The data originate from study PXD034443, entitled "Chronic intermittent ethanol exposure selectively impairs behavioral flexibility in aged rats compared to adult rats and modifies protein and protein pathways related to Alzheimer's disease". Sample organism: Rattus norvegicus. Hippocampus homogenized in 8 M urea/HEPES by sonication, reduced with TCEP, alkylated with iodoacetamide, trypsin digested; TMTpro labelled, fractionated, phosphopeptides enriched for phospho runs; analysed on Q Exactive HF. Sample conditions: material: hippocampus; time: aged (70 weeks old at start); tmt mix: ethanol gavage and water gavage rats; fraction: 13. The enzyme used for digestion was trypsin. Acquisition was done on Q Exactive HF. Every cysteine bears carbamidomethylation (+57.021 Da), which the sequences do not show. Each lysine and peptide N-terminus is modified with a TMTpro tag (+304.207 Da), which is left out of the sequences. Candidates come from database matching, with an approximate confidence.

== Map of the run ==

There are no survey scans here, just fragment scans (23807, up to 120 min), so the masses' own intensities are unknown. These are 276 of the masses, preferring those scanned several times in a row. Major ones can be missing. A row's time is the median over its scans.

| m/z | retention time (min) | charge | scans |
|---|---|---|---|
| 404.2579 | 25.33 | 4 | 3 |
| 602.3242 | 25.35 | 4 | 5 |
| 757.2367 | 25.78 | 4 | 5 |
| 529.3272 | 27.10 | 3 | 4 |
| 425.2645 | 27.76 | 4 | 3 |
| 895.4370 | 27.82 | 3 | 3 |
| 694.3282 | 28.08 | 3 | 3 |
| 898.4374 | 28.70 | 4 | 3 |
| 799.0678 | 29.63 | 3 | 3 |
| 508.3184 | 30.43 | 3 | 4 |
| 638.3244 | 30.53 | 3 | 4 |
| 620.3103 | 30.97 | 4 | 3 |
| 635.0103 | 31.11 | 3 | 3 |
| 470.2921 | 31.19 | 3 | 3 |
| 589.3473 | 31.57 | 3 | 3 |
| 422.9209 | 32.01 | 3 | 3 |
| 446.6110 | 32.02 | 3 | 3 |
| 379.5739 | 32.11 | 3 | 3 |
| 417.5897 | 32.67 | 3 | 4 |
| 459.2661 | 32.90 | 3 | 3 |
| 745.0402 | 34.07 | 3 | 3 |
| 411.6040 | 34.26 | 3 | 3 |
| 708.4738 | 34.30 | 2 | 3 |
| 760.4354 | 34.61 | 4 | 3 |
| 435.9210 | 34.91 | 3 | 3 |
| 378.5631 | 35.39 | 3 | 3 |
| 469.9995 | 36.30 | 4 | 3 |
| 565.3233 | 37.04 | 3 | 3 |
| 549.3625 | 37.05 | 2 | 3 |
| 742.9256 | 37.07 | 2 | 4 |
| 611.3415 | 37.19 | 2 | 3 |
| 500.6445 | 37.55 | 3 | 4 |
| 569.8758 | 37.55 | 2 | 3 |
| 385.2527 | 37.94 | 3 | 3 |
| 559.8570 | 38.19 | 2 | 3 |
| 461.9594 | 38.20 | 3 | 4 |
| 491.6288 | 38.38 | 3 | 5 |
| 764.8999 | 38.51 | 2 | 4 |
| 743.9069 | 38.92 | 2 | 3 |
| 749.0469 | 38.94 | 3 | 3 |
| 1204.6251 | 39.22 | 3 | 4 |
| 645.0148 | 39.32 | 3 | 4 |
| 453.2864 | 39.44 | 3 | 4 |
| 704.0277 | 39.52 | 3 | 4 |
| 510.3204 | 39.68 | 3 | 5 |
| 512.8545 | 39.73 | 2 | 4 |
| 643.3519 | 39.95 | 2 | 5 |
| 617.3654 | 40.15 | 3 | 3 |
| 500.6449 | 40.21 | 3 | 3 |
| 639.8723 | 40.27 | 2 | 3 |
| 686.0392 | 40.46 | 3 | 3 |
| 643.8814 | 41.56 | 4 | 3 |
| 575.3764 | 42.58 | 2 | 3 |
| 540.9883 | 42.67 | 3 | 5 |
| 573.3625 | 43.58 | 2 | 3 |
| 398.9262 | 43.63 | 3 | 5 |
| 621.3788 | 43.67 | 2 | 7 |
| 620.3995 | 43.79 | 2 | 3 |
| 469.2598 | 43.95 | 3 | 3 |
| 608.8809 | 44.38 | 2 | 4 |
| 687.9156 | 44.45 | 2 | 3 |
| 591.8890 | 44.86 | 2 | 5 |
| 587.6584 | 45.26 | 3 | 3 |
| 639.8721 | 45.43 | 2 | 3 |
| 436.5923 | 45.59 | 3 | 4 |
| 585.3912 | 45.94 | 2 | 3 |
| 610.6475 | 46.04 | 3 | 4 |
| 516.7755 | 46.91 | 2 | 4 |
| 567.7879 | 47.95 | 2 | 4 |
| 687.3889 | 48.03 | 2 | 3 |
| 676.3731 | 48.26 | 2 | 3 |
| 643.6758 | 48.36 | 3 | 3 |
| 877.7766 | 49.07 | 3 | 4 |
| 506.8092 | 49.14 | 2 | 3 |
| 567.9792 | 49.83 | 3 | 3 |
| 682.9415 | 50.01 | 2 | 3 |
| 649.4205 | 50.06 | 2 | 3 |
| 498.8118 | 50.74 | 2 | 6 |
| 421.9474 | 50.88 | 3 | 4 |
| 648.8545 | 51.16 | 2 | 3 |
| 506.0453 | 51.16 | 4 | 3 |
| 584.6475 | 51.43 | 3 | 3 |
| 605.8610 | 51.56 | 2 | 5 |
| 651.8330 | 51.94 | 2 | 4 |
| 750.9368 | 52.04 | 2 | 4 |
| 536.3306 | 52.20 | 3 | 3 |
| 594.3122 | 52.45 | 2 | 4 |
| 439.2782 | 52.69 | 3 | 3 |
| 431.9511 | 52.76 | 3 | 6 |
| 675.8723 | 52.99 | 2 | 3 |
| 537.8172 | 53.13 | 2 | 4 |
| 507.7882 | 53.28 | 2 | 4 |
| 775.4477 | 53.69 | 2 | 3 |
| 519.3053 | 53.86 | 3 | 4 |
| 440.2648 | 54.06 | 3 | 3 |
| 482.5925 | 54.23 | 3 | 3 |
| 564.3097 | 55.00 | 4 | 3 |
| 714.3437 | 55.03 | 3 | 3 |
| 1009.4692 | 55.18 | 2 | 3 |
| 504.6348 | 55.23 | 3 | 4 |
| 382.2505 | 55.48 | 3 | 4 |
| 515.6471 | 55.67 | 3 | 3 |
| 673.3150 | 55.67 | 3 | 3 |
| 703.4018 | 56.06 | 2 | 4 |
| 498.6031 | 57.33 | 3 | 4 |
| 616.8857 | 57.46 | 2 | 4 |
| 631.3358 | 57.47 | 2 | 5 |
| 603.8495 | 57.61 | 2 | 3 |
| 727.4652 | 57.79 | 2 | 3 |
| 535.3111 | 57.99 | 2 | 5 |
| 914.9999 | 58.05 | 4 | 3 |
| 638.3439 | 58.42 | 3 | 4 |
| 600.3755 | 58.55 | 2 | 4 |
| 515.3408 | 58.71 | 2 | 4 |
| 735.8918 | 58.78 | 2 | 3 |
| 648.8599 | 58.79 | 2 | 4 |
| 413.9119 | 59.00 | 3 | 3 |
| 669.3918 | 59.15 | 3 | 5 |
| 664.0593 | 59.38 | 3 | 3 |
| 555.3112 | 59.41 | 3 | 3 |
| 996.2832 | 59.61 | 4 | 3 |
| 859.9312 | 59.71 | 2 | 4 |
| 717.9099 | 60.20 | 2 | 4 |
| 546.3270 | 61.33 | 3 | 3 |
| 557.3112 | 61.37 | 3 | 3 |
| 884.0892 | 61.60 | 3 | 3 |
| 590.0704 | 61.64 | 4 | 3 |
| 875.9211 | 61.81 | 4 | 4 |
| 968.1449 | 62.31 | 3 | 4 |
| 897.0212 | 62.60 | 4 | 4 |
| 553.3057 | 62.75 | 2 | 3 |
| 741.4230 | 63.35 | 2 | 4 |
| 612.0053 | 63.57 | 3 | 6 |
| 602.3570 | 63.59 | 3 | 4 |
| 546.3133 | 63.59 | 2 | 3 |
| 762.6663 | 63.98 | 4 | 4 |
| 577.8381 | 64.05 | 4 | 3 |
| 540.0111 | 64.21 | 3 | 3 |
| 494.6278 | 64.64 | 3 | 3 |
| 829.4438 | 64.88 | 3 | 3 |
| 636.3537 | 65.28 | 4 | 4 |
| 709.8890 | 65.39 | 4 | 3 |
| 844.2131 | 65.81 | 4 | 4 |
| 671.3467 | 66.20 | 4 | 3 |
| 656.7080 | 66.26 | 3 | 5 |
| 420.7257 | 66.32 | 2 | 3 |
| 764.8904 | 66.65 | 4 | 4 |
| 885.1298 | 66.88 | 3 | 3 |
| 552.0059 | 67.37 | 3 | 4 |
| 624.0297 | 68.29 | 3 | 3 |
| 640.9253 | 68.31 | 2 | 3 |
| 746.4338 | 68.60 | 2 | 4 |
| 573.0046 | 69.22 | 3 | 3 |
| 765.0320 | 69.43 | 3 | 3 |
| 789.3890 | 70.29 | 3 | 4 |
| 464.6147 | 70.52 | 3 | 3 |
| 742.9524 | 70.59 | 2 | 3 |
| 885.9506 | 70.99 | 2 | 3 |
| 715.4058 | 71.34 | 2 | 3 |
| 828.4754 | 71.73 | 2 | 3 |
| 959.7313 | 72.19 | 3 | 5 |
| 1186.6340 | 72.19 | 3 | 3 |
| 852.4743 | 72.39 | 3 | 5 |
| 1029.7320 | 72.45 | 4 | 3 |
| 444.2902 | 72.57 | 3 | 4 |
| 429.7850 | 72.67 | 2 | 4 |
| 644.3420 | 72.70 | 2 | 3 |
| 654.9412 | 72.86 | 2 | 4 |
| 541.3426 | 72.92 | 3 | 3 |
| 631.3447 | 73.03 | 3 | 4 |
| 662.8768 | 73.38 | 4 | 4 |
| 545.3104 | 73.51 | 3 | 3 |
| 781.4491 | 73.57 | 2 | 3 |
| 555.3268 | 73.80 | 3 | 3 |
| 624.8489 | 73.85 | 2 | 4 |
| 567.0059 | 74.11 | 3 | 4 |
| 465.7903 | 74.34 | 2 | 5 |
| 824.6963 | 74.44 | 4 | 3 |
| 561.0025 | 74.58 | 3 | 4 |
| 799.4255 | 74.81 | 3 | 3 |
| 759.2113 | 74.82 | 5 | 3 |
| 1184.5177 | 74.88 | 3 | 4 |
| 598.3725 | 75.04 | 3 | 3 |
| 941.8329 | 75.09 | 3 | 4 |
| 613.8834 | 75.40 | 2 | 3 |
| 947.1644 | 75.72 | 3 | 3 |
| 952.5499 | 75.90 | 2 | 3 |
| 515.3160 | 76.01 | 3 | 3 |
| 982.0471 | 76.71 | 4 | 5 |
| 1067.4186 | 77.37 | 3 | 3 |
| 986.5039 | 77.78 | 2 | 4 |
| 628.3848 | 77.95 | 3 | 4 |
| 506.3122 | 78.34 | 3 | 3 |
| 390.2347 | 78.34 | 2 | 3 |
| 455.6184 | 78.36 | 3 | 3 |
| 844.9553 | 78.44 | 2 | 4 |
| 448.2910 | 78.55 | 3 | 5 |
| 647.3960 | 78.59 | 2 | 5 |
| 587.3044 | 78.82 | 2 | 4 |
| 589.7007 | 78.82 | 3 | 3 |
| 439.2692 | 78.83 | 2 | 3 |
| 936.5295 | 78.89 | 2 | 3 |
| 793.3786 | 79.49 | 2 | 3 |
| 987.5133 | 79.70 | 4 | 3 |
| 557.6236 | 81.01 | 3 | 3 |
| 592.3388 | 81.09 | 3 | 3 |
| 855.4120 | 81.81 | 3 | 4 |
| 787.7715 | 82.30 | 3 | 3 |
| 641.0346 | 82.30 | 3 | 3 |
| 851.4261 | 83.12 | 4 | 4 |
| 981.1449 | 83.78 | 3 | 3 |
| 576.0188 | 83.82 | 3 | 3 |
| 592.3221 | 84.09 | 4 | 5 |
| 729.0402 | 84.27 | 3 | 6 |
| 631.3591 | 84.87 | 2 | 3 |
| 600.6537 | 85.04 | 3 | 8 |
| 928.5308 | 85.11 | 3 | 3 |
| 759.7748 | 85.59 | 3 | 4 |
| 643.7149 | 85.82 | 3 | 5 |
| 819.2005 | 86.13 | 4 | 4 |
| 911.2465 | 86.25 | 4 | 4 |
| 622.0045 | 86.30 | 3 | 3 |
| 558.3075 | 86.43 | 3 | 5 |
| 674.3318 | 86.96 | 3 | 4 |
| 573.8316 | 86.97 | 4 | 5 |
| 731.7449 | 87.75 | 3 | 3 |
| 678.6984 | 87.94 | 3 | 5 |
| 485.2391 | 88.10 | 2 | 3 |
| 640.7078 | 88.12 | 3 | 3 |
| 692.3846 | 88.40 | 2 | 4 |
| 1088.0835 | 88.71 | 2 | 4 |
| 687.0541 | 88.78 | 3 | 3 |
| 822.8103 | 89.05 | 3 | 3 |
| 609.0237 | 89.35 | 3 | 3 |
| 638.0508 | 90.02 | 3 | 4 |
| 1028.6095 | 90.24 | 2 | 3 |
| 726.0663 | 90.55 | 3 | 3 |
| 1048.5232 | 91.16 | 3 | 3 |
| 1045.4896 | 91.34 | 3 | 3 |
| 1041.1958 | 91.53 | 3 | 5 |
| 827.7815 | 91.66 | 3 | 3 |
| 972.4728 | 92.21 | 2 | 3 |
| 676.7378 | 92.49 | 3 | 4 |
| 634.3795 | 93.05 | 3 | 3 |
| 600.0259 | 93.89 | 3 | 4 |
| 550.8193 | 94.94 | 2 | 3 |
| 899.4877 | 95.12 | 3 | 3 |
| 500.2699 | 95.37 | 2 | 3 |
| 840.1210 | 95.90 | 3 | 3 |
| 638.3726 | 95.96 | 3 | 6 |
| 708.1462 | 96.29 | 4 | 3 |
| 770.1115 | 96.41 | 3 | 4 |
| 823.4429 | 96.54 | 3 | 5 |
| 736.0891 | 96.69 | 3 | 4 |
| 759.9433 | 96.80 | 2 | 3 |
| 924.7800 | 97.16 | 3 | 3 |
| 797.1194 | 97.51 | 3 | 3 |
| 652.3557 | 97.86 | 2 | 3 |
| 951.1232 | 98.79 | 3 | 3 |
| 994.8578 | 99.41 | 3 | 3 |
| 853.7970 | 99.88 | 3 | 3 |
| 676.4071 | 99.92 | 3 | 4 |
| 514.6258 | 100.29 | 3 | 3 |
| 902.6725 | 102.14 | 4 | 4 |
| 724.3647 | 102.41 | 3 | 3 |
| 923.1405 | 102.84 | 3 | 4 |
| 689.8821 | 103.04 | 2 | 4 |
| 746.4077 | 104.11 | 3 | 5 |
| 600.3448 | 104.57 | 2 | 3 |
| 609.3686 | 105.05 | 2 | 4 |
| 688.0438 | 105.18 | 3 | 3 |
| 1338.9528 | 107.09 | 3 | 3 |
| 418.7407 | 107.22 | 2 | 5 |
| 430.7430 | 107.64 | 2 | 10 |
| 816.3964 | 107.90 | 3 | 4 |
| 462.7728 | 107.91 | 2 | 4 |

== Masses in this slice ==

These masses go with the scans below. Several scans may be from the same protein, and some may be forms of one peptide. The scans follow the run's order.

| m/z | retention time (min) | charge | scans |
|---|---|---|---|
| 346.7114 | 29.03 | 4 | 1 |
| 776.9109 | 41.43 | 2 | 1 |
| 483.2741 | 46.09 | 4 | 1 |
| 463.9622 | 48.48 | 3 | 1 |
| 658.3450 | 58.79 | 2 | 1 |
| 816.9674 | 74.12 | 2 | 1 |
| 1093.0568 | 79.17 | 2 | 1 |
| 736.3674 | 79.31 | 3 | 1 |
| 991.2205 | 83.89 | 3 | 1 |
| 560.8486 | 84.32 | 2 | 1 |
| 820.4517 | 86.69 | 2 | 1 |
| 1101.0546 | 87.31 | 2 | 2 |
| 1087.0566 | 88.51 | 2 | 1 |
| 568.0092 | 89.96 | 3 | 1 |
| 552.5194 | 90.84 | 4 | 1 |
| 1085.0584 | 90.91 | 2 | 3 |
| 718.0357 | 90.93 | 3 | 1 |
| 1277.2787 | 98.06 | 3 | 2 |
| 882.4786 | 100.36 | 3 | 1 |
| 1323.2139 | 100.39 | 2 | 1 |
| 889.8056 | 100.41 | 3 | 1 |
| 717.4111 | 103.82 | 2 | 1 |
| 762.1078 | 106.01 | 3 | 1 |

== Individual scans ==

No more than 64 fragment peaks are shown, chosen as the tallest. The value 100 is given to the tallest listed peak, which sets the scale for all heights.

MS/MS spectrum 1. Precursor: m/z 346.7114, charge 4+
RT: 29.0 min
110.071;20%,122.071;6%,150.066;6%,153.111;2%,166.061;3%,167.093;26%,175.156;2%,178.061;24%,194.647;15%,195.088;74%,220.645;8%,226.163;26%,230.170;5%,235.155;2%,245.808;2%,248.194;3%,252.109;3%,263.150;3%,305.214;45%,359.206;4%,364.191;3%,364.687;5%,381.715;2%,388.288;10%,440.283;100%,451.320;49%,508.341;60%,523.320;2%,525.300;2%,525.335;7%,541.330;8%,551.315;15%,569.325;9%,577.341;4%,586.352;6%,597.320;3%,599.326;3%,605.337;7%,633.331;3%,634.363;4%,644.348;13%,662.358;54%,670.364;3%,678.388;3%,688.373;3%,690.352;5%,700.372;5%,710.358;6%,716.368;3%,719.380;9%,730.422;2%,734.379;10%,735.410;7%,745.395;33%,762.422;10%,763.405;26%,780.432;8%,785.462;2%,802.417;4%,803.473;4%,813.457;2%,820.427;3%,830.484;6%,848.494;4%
Candidates:
- GHYTIGK, good, 90%
Protein: Tubulin alpha-1A chain (Tuba1a, P68370) (or a close relative)
Fragment ions: 110.071 imm. H; 226.163 y1^2+; 305.214 intact tag; 451.320 y1; 508.341 y2; 634.363 a3; 644.348 b3-H2O; 662.358 b3; 735.410 a4; 745.395 b4-H2O; 763.405 b4

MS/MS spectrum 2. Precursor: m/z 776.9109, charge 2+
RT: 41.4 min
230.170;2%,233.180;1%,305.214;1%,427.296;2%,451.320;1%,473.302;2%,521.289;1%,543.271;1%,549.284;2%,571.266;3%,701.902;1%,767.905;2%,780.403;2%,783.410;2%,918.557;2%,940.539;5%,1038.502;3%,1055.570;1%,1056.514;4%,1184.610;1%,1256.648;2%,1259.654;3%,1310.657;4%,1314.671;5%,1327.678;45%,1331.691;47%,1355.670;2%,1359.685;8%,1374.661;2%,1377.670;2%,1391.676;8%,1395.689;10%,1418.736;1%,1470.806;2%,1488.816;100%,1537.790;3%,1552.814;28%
Candidates: no confident match

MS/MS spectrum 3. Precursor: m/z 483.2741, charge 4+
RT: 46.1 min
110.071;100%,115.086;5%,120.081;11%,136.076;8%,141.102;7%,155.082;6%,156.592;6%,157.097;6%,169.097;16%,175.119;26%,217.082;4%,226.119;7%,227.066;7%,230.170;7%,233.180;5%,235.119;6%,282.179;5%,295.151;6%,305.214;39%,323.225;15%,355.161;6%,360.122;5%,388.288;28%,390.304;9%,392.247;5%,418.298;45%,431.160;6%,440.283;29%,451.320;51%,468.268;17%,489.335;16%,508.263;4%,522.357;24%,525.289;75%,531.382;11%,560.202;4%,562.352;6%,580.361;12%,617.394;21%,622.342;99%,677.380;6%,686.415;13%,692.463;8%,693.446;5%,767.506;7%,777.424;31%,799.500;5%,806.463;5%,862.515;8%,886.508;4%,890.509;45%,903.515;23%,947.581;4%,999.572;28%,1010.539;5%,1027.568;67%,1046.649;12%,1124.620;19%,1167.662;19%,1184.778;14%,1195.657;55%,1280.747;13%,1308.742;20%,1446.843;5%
Candidates:
- LAQCLHPALPGGVHR, firm, 99%
Protein: DOP1 leucine zipper like protein A (Dop1a, D4A0Y2)
Fragment ions: 110.071 imm. H; 141.102 internal PA-CO; 155.082 internal PG; 156.592 y2^2+; 157.097 internal GV; 169.097 internal PA; 175.119 y1; 235.119 internal HP; 282.179 internal PAL; 295.151 y2-NH3; 305.214 intact tag; 390.304 a1; 418.298 b1; 468.268 y4; 489.335 b2; 508.263 y5-NH3; 525.289 y5; 617.394 b3; 622.342 y6; 777.424 b4; 806.463 y8; 862.515 a5; 890.509 b5; 903.515 y9; 999.572 a6; 1010.539 b6-NH3; 1027.568 b6; 1124.620 b7; 1167.662 a8; 1195.657 b8; 1280.747 a9; 1308.742 b9

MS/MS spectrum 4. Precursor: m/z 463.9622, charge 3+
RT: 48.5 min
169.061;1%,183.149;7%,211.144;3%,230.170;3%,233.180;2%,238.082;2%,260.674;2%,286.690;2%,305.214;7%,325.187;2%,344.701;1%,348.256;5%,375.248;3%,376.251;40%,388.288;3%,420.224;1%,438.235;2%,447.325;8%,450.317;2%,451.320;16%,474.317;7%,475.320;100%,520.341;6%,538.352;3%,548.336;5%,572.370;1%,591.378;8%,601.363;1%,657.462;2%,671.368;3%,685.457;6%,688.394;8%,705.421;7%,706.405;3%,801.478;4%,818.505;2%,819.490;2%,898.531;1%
Candidates:
- AVPLNAS(-h2o)K, good, 90%
Protein: Vesicle-associated membrane protein-associated protein A (Vapa, Q9Z270)
Fragment ions: 183.149 internal PL-CO; 211.144 internal PL; 260.674 y2^2+; 305.214 intact tag; 325.187 internal PLN; 344.701 y4-NH3^2+; 348.256 a1; 376.251 b1; 447.325 a2; 451.320 y1; 475.320 b2; 520.341 y2; 572.370 b3; 591.378 y3; 657.462 a4; 685.457 b4; 688.394 y4-NH3; 705.421 y4; 801.478 y5-NH3; 818.505 y5; 898.531 y6-NH3

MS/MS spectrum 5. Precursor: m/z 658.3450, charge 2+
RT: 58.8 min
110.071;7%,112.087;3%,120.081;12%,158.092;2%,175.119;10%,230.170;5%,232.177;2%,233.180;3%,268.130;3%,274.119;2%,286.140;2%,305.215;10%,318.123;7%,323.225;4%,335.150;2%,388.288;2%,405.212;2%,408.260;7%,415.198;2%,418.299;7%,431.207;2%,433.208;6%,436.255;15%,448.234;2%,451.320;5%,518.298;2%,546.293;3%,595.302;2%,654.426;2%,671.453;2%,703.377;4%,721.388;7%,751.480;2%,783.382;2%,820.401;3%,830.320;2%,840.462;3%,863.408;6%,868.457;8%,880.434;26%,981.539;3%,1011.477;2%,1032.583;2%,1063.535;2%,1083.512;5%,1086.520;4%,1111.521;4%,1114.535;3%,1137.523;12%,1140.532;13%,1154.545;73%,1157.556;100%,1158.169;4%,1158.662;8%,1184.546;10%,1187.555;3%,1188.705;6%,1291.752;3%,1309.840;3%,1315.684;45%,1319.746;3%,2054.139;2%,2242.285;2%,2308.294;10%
Candidates:
- MPSTFICR, firm, 99%
Protein: Gap junction protein (Gjc3, F1LPT0)
Fragment ions: 112.087 imm. R-NH3; 120.081 imm. F; 158.092 y1-NH3; 175.119 y1; 268.130 internal PST-H2O; 286.140 internal PST; 305.215 intact tag; 318.123 y2-NH3; 335.150 y2; 408.260 a1; 431.207 y3-NH3; 433.208 internal PSTF; 436.255 b1; 448.234 y3; 546.293 internal PSTFI; 595.302 y4; 703.377 b4-H2O; 721.388 b4; 783.382 y6; 840.462 a5; 863.408 y7-NH3; 868.457 b5; 880.434 y7; 981.539 b6; 1315.684 parent

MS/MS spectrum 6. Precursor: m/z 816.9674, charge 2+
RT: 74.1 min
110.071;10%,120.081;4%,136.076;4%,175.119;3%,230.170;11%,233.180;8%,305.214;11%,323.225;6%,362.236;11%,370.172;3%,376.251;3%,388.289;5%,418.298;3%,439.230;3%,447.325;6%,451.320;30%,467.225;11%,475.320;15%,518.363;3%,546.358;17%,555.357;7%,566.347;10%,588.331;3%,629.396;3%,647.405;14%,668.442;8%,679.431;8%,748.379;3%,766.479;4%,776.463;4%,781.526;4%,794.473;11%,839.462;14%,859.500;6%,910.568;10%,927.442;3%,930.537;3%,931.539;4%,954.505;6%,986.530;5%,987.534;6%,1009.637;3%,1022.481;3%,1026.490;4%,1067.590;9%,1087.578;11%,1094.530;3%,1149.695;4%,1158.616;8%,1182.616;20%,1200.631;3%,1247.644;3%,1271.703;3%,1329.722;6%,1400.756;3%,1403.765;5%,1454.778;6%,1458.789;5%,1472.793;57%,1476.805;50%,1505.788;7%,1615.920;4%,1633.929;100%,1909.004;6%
Candidates:
- GLATFCLDK, firm, 99%
Protein: Membrane-associated progesterone receptor component 1 (Pgrmc1, P70580) (or a close relative)
Fragment ions: 120.081 imm. F; 305.214 intact tag; 362.236 b1; 447.325 a2; 451.320 y1; 475.320 b2; 518.363 a3; 546.358 b3; 566.347 y2; 629.396 b4-H2O; 647.405 b4; 679.431 y3; 766.479 a5; 776.463 b5-H2O; 794.473 b5; 839.462 y4; 954.505 b6; 986.530 y5; 1067.590 b7; 1087.578 y6; 1158.616 y7; 1182.616 b8; 1271.703 y8

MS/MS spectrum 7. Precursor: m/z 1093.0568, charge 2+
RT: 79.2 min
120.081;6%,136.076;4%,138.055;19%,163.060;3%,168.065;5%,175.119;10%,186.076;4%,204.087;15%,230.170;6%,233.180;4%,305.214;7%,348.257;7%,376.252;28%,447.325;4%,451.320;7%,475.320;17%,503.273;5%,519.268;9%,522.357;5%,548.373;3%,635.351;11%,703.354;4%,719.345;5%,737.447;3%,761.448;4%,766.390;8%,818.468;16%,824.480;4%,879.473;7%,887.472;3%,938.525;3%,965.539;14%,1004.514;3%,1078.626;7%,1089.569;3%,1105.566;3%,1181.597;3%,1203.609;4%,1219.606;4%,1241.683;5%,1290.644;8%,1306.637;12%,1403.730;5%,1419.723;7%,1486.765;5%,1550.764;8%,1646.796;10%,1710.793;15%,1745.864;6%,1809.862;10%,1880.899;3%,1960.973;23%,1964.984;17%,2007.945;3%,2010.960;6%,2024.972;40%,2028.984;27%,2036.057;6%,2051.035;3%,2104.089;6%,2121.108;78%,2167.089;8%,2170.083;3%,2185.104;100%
Candidates:
- AVCMLSNTTAIAEAW(ox)AR, firm, 99%
Protein: Tubulin alpha-1A chain (Tuba1a, P68370) (or a close relative)
Fragment ions: 175.119 y1; 305.214 intact tag; 348.257 a1; 376.252 b1; 447.325 a2; 475.320 b2; 519.268 y4; 635.351 b3; 719.345 y6; 766.390 b4; 879.473 b5; 1004.514 y9; 1105.566 y10; 1181.597 b8; 1219.606 y11; 1306.637 y12; 1419.723 y13; 1550.764 y14; 1710.793 y15; 1809.862 y16; 2185.104 parent

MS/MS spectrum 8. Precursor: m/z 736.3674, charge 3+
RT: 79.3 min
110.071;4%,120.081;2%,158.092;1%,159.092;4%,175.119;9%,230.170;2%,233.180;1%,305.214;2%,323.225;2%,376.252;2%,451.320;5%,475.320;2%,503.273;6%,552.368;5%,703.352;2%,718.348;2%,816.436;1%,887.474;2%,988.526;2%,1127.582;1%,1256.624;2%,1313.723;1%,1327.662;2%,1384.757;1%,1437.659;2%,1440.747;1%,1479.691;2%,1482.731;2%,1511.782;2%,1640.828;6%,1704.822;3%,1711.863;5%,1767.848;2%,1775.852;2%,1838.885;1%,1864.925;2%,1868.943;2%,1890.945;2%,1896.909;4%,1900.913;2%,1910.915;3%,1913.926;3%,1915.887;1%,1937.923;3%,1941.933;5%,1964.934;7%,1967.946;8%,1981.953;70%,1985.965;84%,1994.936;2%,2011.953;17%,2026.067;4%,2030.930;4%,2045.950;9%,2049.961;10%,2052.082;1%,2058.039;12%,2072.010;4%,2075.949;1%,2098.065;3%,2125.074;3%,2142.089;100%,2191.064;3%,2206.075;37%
Candidates: not identified

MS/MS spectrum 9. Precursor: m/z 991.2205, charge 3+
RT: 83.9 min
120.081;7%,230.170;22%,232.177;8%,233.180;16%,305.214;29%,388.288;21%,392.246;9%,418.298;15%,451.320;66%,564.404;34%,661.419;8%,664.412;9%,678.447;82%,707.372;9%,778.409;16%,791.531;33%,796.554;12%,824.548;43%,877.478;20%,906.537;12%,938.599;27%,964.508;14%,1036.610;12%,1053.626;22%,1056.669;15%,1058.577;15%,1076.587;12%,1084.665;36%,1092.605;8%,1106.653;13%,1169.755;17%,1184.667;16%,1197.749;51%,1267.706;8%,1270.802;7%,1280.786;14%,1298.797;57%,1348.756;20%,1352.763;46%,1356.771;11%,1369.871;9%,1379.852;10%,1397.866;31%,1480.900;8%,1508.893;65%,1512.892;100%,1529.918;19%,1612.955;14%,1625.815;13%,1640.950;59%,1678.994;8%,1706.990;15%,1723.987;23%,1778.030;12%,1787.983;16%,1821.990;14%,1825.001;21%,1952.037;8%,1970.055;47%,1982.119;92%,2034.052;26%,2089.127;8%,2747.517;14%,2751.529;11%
Candidates:
- SKPYLTVDQM(ox)MDFINLK, firm, 98%
Protein: 1-phosphatidylinositol 4,5-bisphosphate phosphodiesterase beta-1 (Plcb1, P10687)
Fragment ions: 120.081 imm. F; 305.214 intact tag; 392.246 b1; 451.320 y1; 564.404 y2; 661.419 y3-NH3; 678.447 y3; 791.531 y4; 796.554 a2; 824.548 b2; 938.599 y5; 1053.626 y6; 1056.669 a4; 1084.665 b4; 1169.755 a5; 1184.667 y7; 1197.749 b5; 1267.706 y8-CH4SO; 1270.802 a6; 1280.786 b6-H2O; 1298.797 b6; 1369.871 a7; 1379.852 b7-H2O; 1397.866 b7; 1512.892 b8; 1612.955 a9; 1640.950 b9; 1723.987 b10-CH4SO; 1787.983 b10; 1970.055 b12-CH4SO; 2034.052 b12

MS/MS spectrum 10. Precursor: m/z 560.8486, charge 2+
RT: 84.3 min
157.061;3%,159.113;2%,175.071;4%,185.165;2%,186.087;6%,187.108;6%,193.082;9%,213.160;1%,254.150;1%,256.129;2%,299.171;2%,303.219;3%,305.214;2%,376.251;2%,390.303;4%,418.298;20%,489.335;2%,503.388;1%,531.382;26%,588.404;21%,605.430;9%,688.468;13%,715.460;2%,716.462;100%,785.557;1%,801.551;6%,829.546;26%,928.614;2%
Candidates:
- LIGQIVSS, firm, 99%
Protein: Tubulin alpha-1A chain (Tuba1a, P68370) (or a close relative)
Fragment ions: 159.113 internal VS-CO; 175.071 y2-H2O; 185.165 internal IV-CO; 186.087 internal GQ; 187.108 internal VS; 193.082 y2; 213.160 internal IV; 299.171 internal IGQ; 305.214 intact tag; 390.303 a1; 418.298 b1; 503.388 a2; 531.382 b2; 588.404 b3; 688.468 a4; 716.462 b4; 801.551 a5; 829.546 b5; 928.614 b6

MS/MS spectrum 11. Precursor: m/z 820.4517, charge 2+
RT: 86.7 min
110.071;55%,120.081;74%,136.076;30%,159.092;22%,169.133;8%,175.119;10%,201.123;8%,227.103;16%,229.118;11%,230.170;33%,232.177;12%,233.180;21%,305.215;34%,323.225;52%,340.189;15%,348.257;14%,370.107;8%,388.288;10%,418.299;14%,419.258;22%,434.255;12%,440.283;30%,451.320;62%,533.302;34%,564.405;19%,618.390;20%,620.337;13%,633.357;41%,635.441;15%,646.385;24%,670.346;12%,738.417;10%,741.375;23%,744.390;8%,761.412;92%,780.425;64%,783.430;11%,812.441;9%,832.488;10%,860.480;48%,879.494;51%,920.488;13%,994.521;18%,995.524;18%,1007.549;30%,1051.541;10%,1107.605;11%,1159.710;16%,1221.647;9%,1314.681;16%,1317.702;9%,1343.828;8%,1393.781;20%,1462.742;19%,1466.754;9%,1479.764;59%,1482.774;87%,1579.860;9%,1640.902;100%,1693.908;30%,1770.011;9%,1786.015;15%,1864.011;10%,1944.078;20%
Candidates: no peptide assigned

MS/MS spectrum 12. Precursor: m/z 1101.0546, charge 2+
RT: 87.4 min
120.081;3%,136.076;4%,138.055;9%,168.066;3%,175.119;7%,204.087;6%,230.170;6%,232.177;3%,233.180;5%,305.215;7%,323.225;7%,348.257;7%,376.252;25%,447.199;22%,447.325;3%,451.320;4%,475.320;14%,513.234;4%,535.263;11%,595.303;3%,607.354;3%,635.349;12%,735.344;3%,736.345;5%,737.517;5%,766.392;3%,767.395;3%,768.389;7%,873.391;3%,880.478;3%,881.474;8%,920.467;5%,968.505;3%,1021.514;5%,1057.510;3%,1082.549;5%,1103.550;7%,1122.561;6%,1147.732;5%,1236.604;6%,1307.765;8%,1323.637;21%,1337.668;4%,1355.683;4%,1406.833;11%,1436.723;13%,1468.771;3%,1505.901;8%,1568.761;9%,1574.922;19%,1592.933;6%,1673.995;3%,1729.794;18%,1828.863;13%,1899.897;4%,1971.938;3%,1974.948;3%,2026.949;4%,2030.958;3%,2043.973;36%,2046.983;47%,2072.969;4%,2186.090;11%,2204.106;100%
Candidates:
- AVCMLSNTTAIAEAW(diox)AR, tentative, 40%
Protein: Tubulin alpha-1A chain (Tuba1a, P68370) (or a close relative), if the peptide is right
Fragment ions: 175.119 y1; 305.215 intact tag; 348.257 a1; 376.252 b1; 447.199 y3-NH3; 447.325 a2; 475.320 b2; 535.263 y4; 607.354 a3; 635.349 b3; 735.344 y6; 766.392 b4; 1103.550 y10-H2O

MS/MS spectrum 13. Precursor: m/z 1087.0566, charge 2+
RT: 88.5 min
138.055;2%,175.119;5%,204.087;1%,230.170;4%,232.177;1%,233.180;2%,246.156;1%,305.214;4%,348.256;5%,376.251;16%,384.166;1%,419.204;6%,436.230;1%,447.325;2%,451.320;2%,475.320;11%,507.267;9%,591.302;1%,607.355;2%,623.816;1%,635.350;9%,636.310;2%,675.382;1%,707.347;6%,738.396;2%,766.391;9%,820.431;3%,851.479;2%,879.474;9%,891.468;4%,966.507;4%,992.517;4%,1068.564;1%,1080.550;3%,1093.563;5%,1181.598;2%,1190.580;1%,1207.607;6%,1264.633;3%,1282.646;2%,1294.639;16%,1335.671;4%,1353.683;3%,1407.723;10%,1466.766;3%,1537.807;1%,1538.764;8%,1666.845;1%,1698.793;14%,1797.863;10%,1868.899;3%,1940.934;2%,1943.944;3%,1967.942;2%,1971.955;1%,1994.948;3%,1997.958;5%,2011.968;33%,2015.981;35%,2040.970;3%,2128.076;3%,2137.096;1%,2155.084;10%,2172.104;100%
Relative to scan 7, this peptide measures about 12.00 Da lighter. The peaks in common include that scan's b1, b2, b3, b4, b5, b8 and y1. Moved by the same mass: that scan's y4 to 507.267, y6 to 707.347, y9 to 992.517, y10 to 1093.563, y11 to 1207.607.
Candidates:
- AVCMLSNTTAIAEAW(kyn)AR, good, 90%
Protein: Tubulin alpha-1A chain (Tuba1a, P68370) (or a close relative)
Fragment ions: 175.119 y1; 246.156 y2; 305.214 intact tag; 348.256 a1; 376.251 b1; 419.204 y3-NH3; 436.230 y3; 447.325 a2; 475.320 b2; 507.267 y4; 607.355 a3; 635.350 b3; 636.310 y5; 707.347 y6; 738.396 a4; 766.391 b4; 820.431 y7; 851.479 a5; 879.474 b5; 891.468 y8; 966.507 b6; 992.517 y9; 1080.550 b7; 1093.563 y10; 1181.598 b8; 1190.580 y11-NH3; 1207.607 y11; 1264.633 b9-H2O; 1282.646 b9; 1294.639 y12; 1335.671 b10-H2O; 1353.683 b10; 1407.723 y13; 1466.766 b11; 1537.807 b12; 1538.764 y14; 1666.845 b13; 1698.793 y15; 1797.863 y16

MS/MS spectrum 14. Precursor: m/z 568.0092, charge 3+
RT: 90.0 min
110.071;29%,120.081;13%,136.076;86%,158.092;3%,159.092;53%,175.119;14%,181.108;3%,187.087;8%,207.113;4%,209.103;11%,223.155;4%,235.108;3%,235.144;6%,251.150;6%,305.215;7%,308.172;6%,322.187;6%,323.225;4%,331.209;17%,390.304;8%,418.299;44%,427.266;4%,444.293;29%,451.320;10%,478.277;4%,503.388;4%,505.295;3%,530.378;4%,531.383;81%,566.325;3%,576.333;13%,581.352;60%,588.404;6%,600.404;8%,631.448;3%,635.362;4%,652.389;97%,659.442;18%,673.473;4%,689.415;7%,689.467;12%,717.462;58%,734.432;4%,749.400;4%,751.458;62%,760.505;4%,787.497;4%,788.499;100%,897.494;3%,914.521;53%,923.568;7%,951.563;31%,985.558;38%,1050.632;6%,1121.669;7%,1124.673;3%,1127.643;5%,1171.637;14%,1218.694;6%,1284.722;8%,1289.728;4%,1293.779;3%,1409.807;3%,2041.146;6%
Candidates:
- LLWAYVAHLGVR, firm, 99%
Protein: Gap junction protein (Gjc3, F1LPT0)
Fragment ions: 110.071 imm. H; 136.076 imm. Y; 158.092 y1-NH3; 159.092 imm. W; 175.119 y1; 181.108 internal AH-CO; 207.113 internal AY-CO; 209.103 internal AH; 223.155 internal HL-CO; 235.108 internal AY; 251.150 internal HL; 305.215 intact tag; 308.172 internal VAH; 322.187 internal AHL; 331.209 y3; 390.304 a1; 418.299 b1; 427.266 y4-NH3; 444.293 y4; 503.388 a2; 531.383 b2; 581.352 y5; 635.362 y6-NH3; 652.389 y6; 689.467 a3; 717.462 b3; 734.432 y7-NH3; 751.458 y7; 760.505 a4; 788.499 b4; 897.494 y8-NH3; 914.521 y8; 923.568 a5; 951.563 b5; 985.558 y9; 1050.632 b6; 1121.669 b7; 1171.637 y10; 1284.722 y11

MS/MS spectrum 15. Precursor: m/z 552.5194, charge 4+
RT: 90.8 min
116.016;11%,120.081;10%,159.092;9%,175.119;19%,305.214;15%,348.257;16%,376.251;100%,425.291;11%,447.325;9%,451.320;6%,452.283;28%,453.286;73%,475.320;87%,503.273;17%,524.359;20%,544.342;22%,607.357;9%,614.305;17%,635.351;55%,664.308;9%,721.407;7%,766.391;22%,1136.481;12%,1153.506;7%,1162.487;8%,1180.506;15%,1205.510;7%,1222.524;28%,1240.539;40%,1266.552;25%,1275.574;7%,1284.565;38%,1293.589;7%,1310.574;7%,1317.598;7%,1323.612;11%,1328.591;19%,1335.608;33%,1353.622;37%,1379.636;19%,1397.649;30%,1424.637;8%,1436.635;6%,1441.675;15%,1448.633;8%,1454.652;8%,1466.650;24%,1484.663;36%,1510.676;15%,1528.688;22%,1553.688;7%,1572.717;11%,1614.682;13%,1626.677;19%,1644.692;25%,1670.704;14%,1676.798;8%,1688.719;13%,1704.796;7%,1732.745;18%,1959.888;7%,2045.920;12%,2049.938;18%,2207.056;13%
Candidates:
- AVCMLSNTTAIAEAWAR with a calcium ion in place of two protons (+37.947 Da) (unlocalised), tentative, 40%
Protein: Tubulin alpha-1A chain (Tuba1a, P68370) (or a close relative), if the peptide is right
Fragment ions: 159.092 imm. W; 175.119 y1; 305.214 intact tag; 348.257 a1; 376.251 b1; 447.325 a2; 475.320 b2; 503.273 y4; 607.357 a3; 635.351 b3; 766.391 b4; 1310.574 y12-H2O; 1328.591 y12; 1424.637 y13-NH3; 1441.675 y13; 1572.717 y14; 1676.798 a13; 1704.796 b13; 1732.745 y15; 2207.056 parent

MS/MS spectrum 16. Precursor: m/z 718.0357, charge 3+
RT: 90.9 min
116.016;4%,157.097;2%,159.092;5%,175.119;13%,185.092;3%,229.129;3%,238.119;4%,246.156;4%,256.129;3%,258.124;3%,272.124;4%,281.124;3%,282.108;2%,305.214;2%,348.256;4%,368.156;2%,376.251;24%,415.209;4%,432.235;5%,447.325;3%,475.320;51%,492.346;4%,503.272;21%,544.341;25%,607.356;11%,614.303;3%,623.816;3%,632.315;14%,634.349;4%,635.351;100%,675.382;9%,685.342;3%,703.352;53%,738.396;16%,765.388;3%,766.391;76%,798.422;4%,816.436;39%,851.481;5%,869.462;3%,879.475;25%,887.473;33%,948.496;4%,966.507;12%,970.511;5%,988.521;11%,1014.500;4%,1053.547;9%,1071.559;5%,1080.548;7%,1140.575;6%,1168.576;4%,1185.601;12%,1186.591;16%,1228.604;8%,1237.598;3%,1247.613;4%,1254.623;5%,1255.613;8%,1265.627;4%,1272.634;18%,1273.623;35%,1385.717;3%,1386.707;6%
Against scan 13, this peptide measures about 21.01 Da lighter. Shared peaks include scan 13's b1, b2, b3, b4, b5, b6, y1 and y2. Shifted by that mass: that scan's y11 to 1186.591, y12 to 1273.623, y13 to 1386.707.
Candidates:
- AVCMLSN(-nh3)TTAIAEAWAR, fair, 70%
Protein: Tubulin alpha-1A chain (Tuba1a, P68370) (or a close relative), if the peptide is right
Fragment ions: 159.092 imm. W; 175.119 y1; 229.129 y2-NH3; 246.156 y2; 258.124 internal AW; 272.124 internal AEA; 305.214 intact tag; 348.256 a1; 376.251 b1; 415.209 y3-NH3; 432.235 y3; 447.325 a2; 475.320 b2; 503.272 y4; 607.356 a3; 614.303 y5-H2O; 632.315 y5; 635.351 b3; 685.342 y6-H2O; 703.352 y6; 738.396 a4; 766.391 b4; 798.422 y7-H2O; 816.436 y7; 851.481 a5; 869.462 y8-H2O; 879.475 b5; 887.473 y8; 948.496 b6-H2O; 966.507 b6; 970.511 y9-H2O; 988.521 y9; 1071.559 y10-H2O; 1168.576 y11-H2O; 1186.591 y11; 1247.613 b9-H2O; 1255.613 y12-H2O; 1265.627 b9; 1273.623 y12; 1386.707 y13

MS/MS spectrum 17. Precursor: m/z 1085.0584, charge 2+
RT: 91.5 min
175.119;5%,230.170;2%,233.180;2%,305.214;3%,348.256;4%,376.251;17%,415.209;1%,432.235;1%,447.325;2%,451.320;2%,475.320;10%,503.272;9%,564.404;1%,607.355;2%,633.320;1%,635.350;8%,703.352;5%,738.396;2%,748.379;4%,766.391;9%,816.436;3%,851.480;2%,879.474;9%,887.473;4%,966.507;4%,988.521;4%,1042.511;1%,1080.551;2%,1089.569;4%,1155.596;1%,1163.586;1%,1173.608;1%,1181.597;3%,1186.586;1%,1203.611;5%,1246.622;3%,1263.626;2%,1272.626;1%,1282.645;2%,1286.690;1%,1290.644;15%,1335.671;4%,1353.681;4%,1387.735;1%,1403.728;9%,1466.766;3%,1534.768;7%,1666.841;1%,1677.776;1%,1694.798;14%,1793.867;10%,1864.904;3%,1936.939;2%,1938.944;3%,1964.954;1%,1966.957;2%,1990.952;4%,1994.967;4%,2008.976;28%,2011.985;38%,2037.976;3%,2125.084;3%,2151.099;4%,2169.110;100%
Against scan 13, the neutral mass is about 4.00 Da lighter. Shared peaks include that scan's b6, b7, b8, b9, b10, b11, b13 and y1. Shifted by that mass: scan 13's y3 to 432.235, y4 to 503.272, y6 to 703.352, y7 to 816.436, y8 to 887.473.
Candidates:
- AVCMLSNTTAIAEAWAR, firm, 99%
Protein: Tubulin alpha-1A chain (Tuba1a, P68370) (or a close relative)
Fragment ions: 175.119 y1; 305.214 intact tag; 348.256 a1; 376.251 b1; 415.209 y3-NH3; 432.235 y3; 447.325 a2; 475.320 b2; 503.272 y4; 607.355 a3; 635.350 b3; 703.352 y6; 738.396 a4; 748.379 b4-H2O; 766.391 b4; 816.436 y7; 851.480 a5; 879.474 b5; 887.473 y8; 966.507 b6; 988.521 y9; 1080.551 b7; 1089.569 y10; 1163.586 b8-H2O; 1181.597 b8; 1186.586 y11-NH3; 1203.611 y11; 1272.626 y12-H2O; 1282.645 b9; 1290.644 y12; 1335.671 b10-H2O; 1353.681 b10; 1403.728 y13; 1466.766 b11; 1534.768 y14; 1666.841 b13; 1677.776 y15-NH3; 1694.798 y15; 1793.867 y16; 2169.110 parent

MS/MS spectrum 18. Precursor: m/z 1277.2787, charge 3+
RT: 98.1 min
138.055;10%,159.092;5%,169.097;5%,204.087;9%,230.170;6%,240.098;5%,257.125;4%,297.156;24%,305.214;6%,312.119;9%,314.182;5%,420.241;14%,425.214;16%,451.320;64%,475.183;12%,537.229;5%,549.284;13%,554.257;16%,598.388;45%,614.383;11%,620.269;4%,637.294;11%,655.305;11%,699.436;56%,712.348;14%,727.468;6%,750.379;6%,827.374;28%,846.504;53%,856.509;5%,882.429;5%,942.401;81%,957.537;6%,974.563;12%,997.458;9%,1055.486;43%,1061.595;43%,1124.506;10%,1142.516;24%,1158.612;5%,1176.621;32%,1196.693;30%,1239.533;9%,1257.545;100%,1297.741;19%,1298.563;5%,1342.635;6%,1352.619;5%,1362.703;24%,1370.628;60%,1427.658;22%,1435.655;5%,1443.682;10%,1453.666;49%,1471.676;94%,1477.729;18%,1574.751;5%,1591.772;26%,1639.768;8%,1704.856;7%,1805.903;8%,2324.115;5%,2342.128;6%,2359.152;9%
Candidates:
- DEYDDLSDLTPAQQETLNDWDSQFTFK, firm, 99%
Protein: Membrane-associated progesterone receptor component 1 (Pgrmc1, P70580)
Fragment ions: 159.092 imm. W; 169.097 internal PA; 257.125 internal QQ; 297.156 internal PAQ; 305.214 intact tag; 420.241 b1; 425.214 internal PAQQ; 451.320 y1; 549.284 b2; 554.257 internal PAQQE; 598.388 y2; 655.305 internal PAQQET; 699.436 y3; 712.348 b3; 827.374 b4; 846.504 y4; 942.401 b5; 957.537 y5-NH3; 974.563 y5; 1055.486 b6; 1061.595 y6; 1124.506 b7-H2O; 1142.516 b7; 1158.612 y7-H2O; 1176.621 y7; 1239.533 b8-H2O; 1257.545 b8; 1342.635 a9; 1352.619 b9-H2O; 1362.703 y8; 1370.628 b9; 1443.682 a10; 1453.666 b10-H2O; 1471.676 b10; 1477.729 y9; 1574.751 y10-NH3; 1591.772 y10; 1639.768 b12; 1704.856 y11; 1805.903 y12; 2342.128 y17-NH3; 2359.152 y17

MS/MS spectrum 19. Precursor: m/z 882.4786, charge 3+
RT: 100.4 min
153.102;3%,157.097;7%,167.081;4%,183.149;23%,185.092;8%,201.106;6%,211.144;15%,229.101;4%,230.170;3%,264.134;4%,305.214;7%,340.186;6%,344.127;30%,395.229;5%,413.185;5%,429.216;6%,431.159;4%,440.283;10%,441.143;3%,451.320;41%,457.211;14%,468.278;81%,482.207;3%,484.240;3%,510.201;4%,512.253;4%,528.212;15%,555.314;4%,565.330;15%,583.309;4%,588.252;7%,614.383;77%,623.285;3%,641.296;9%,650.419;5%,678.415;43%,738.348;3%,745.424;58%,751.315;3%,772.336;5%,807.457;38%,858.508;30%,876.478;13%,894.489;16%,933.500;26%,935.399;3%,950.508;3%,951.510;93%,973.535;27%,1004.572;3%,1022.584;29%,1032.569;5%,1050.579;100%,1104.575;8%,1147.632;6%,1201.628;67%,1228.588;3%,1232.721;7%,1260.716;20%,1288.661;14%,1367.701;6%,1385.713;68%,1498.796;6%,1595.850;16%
Candidates:
- YPLESGVPLPSPMDLMYK, firm, 99%
Protein: 1-phosphatidylinositol 4,5-bisphosphate phosphodiesterase beta-1 (Plcb1, P10687)
Fragment ions: 157.097 internal GV; 167.081 internal PS-H2O; 183.149 internal PL-CO; 185.092 internal PS; 201.106 internal PM-CO; 211.144 internal PL; 229.101 internal PM; 305.214 intact tag; 340.186 internal PLE; 344.127 internal PMD; 395.229 internal PLPS; 413.185 internal PSPM; 431.159 internal SPMD; 440.283 a1; 451.320 y1; 457.211 internal PMDL; 468.278 b1; 484.240 internal PLESG; 528.212 internal PSPMD; 565.330 b2; 583.309 internal PLESGV; 588.252 internal PMDLM; 614.383 y2; 641.296 internal PSPMDL; 650.419 a3; 678.415 b3; 745.424 y3; 751.315 internal PMDLMY; 807.457 b4; 858.508 y4; 876.478 y13^2+; 894.489 b5; 933.500 b6-H2O; 951.510 b6; 973.535 y5; 1022.584 a7; 1032.569 b7-H2O; 1050.579 b7; 1104.575 y6; 1147.632 b8; 1201.628 y7; 1232.721 a9; 1260.716 b9; 1288.661 y8; 1367.701 y9-H2O; 1385.713 y9; 1498.796 y10; 1595.850 y11

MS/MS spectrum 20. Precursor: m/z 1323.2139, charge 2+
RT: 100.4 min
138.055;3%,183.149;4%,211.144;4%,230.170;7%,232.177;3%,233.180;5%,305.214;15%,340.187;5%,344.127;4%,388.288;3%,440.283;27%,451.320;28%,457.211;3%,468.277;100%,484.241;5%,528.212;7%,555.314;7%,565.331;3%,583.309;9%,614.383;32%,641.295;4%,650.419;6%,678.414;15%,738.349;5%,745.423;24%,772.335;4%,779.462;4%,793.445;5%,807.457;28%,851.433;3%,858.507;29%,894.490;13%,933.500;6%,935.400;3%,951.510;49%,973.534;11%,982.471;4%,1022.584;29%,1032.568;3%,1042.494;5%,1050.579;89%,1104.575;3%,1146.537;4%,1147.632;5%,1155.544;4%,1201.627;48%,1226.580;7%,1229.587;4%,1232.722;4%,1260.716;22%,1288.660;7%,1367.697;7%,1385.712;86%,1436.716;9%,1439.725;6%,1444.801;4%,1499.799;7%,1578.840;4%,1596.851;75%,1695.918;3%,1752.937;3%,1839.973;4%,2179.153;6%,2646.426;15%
Same neutral mass as scan 19, at another charge and at about the same time. Recurring here: that scan's y2, y3, y4, y5, y6, y7, y8 and y9.
Candidates:
- YPLESGVPLPSPMDLMYK, firm, 99%
Protein: 1-phosphatidylinositol 4,5-bisphosphate phosphodiesterase beta-1 (Plcb1, P10687)
Fragment ions: 183.149 internal PL-CO; 211.144 internal PL; 305.214 intact tag; 340.187 internal PLE; 344.127 internal PMD; 440.283 a1; 451.320 y1; 457.211 internal PMDL; 468.277 b1; 484.241 internal PLESG; 528.212 internal PSPMD; 565.331 b2; 583.309 internal PLESGV; 614.383 y2; 641.295 internal PSPMDL; 650.419 a3; 678.414 b3; 745.423 y3; 779.462 a4; 807.457 b4; 858.507 y4; 894.490 b5; 933.500 b6-H2O; 951.510 b6; 973.534 y5; 1022.584 a7; 1032.568 b7-H2O; 1050.579 b7; 1104.575 y6; 1147.632 b8; 1201.627 y7; 1232.722 a9; 1260.716 b9; 1288.660 y8; 1367.697 y9-H2O; 1385.712 y9; 1444.801 b11

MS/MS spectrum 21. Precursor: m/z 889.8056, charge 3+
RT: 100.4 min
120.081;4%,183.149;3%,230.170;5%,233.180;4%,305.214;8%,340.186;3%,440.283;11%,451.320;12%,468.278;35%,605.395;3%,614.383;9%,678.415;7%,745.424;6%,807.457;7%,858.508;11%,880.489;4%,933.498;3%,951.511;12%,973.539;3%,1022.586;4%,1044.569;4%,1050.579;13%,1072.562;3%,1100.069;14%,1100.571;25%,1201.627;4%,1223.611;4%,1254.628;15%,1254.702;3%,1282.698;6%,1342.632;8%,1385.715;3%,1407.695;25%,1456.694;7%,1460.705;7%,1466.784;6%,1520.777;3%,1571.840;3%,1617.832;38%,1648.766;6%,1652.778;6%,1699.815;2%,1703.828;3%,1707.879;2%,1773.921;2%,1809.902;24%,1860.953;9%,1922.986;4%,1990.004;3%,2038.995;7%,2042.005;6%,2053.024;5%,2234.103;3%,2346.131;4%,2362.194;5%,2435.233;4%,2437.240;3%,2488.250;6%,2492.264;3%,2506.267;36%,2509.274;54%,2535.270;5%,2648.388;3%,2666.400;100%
Candidates: none found

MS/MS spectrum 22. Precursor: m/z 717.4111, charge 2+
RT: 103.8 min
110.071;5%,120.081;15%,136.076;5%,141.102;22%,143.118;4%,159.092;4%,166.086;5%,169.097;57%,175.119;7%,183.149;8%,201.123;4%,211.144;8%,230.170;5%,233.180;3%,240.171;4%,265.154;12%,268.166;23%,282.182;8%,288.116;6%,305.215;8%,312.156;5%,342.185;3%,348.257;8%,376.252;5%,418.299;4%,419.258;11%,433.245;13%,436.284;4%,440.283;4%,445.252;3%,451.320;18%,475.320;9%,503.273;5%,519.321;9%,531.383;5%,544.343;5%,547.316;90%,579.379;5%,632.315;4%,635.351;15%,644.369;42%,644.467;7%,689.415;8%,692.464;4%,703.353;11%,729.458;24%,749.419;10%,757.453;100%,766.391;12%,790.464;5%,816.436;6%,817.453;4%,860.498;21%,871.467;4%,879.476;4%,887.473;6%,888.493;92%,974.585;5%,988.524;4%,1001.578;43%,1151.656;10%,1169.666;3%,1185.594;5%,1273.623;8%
Candidates:
- NQPLMLPAVF, firm, 99%
Protein: 1-phosphatidylinositol 4,5-bisphosphate phosphodiesterase beta-1 (Plcb1, P10687)
Fragment ions: 120.081 imm. F; 141.102 internal PA-CO; 166.086 y1; 169.097 internal PA; 183.149 internal PL-CO; 211.144 internal PL; 265.154 y2; 268.166 internal PAV; 282.182 internal LPA; 305.215 intact tag; 342.185 internal PLM; 419.258 b1; 433.245 y4; 519.321 a2; 547.316 b2; 644.369 b3; 729.458 a4; 757.453 b4; 860.498 a5; 871.467 b5-NH3; 888.493 b5; 1001.578 b6; 1151.656 b8-H2O; 1169.666 b8

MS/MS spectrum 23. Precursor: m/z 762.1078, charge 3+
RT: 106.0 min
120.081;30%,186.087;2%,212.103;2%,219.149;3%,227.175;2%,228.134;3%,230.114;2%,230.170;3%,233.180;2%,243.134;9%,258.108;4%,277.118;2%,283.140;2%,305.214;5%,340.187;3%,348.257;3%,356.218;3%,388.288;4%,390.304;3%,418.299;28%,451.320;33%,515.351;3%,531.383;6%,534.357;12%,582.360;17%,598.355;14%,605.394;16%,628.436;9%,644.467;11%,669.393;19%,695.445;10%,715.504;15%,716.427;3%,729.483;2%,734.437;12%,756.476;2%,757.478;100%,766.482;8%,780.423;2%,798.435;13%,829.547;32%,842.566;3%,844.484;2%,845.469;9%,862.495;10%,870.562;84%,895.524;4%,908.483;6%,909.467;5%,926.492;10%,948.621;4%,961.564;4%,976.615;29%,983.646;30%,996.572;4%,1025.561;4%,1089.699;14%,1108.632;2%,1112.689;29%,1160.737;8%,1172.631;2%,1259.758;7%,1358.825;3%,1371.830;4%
Candidates:
- LPLEILEFVQEAM(ox)K, firm, 99%
Protein: 1-phosphatidylinositol 4,5-bisphosphate phosphodiesterase beta-1 (Plcb1, P10687)
Fragment ions: 120.081 imm. F; 227.175 internal IL; 228.134 internal VQ; 230.114 internal QE-CO; 243.134 internal LE; 258.108 internal QE; 277.118 internal EF; 305.214 intact tag; 340.187 internal PLE; 356.218 internal LEI; 390.304 a1; 418.299 b1; 451.320 y1; 515.351 b2; 534.357 y2-CH4SO; 598.355 y2; 605.394 y3-CH4SO; 628.436 b3; 669.393 y3; 729.483 a4; 734.437 y4-CH4SO; 757.478 b4; 780.423 y4-H2O; 798.435 y4; 842.566 a5; 862.495 y5-CH4SO; 870.562 b5; 908.483 y5-H2O; 909.467 y5-NH3; 926.492 y5; 961.564 y6-CH4SO; 983.646 b6; 1025.561 y6; 1108.632 y7-CH4SO; 1112.689 b7; 1172.631 y7; 1259.758 b8; 1358.825 b9

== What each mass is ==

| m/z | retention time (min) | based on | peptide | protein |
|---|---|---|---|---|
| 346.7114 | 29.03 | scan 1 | GHYTIGK | Tuba1a (or a close relative) |
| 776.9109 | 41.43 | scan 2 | unknown | - |
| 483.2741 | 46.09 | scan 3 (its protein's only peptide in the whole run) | LAQCLHPALPGGVHR | Dop1a (rests on one peptide) |
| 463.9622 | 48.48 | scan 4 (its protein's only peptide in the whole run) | AVPLNAS(-h2o)K | Vapa (rests on one peptide) |
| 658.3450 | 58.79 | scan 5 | MPSTFICR | Gjc3 |
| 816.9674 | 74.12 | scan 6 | GLATFCLDK | Pgrmc1 (or a close relative) |
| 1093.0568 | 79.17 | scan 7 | AVCMLSNTTAIAEAW(ox)AR | Tuba1a (or a close relative) |
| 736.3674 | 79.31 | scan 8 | unknown | - |
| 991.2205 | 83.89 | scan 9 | SKPYLTVDQM(ox)MDFINLK | Plcb1 |
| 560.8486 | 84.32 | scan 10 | LIGQIVSS | Tuba1a (or a close relative) |
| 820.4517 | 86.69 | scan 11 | unknown | - |
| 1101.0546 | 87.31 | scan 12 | AVCMLSNTTAIAEAW(diox)AR (only a guess) | Tuba1a (or a close relative), if the peptide is right |
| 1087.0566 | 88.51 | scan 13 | AVCMLSNTTAIAEAW(kyn)AR | Tuba1a (or a close relative) |
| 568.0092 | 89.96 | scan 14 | LLWAYVAHLGVR | Gjc3 |
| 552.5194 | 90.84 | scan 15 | AVCMLSNTTAIAEAWAR with a calcium ion in place of two protons (+37.947 Da); the site is not settled (only a guess) | Tuba1a (or a close relative), if the peptide is right |
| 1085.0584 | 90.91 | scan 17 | AVCMLSNTTAIAEAWAR | Tuba1a (or a close relative) |
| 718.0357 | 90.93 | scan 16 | AVCMLSN(-nh3)TTAIAEAWAR (uncertain) | Tuba1a (or a close relative), if the peptide is right |
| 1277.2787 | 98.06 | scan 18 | DEYDDLSDLTPAQQETLNDWDSQFTFK | Pgrmc1 |
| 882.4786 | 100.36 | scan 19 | YPLESGVPLPSPMDLMYK | Plcb1 |
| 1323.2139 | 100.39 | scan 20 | YPLESGVPLPSPMDLMYK | Plcb1 |
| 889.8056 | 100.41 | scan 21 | unknown | - |
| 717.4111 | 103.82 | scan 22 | NQPLMLPAVF | Plcb1 |
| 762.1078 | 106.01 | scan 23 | LPLEILEFVQEAM(ox)K | Plcb1 |

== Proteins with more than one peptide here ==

- Scans 1, 7, 10, 13 and 17: 3 peptides of Tubulin alpha-1A chain (Tuba1a, P68370). These scans cover residues 106-112, 230-237 and 374-390 of its 451 residues. Each could also come from a close relative. Scans 12, 15 and 16 may belong here too.
- Scans 5 and 14: 2 peptides of Gap junction protein (Gjc3, F1LPT0). These scans cover residues 133-144 and 163-170 of its 257 residues.
- Scans 6 and 18: 2 peptides of Membrane-associated progesterone receptor component 1 (Pgrmc1, P70580). These scans cover residues 124-132 and 137-163 of its 195 residues. 1 of the peptides could also come from a close relative.
- Scans 9, 19, 20, 22 and 23: 4 peptides of 1-phosphatidylinositol 4,5-bisphosphate phosphodiesterase beta-1 (Plcb1, P10687). These scans cover residues 236-252, 444-461, 781-790 and 1157-1170 of its 1216 residues.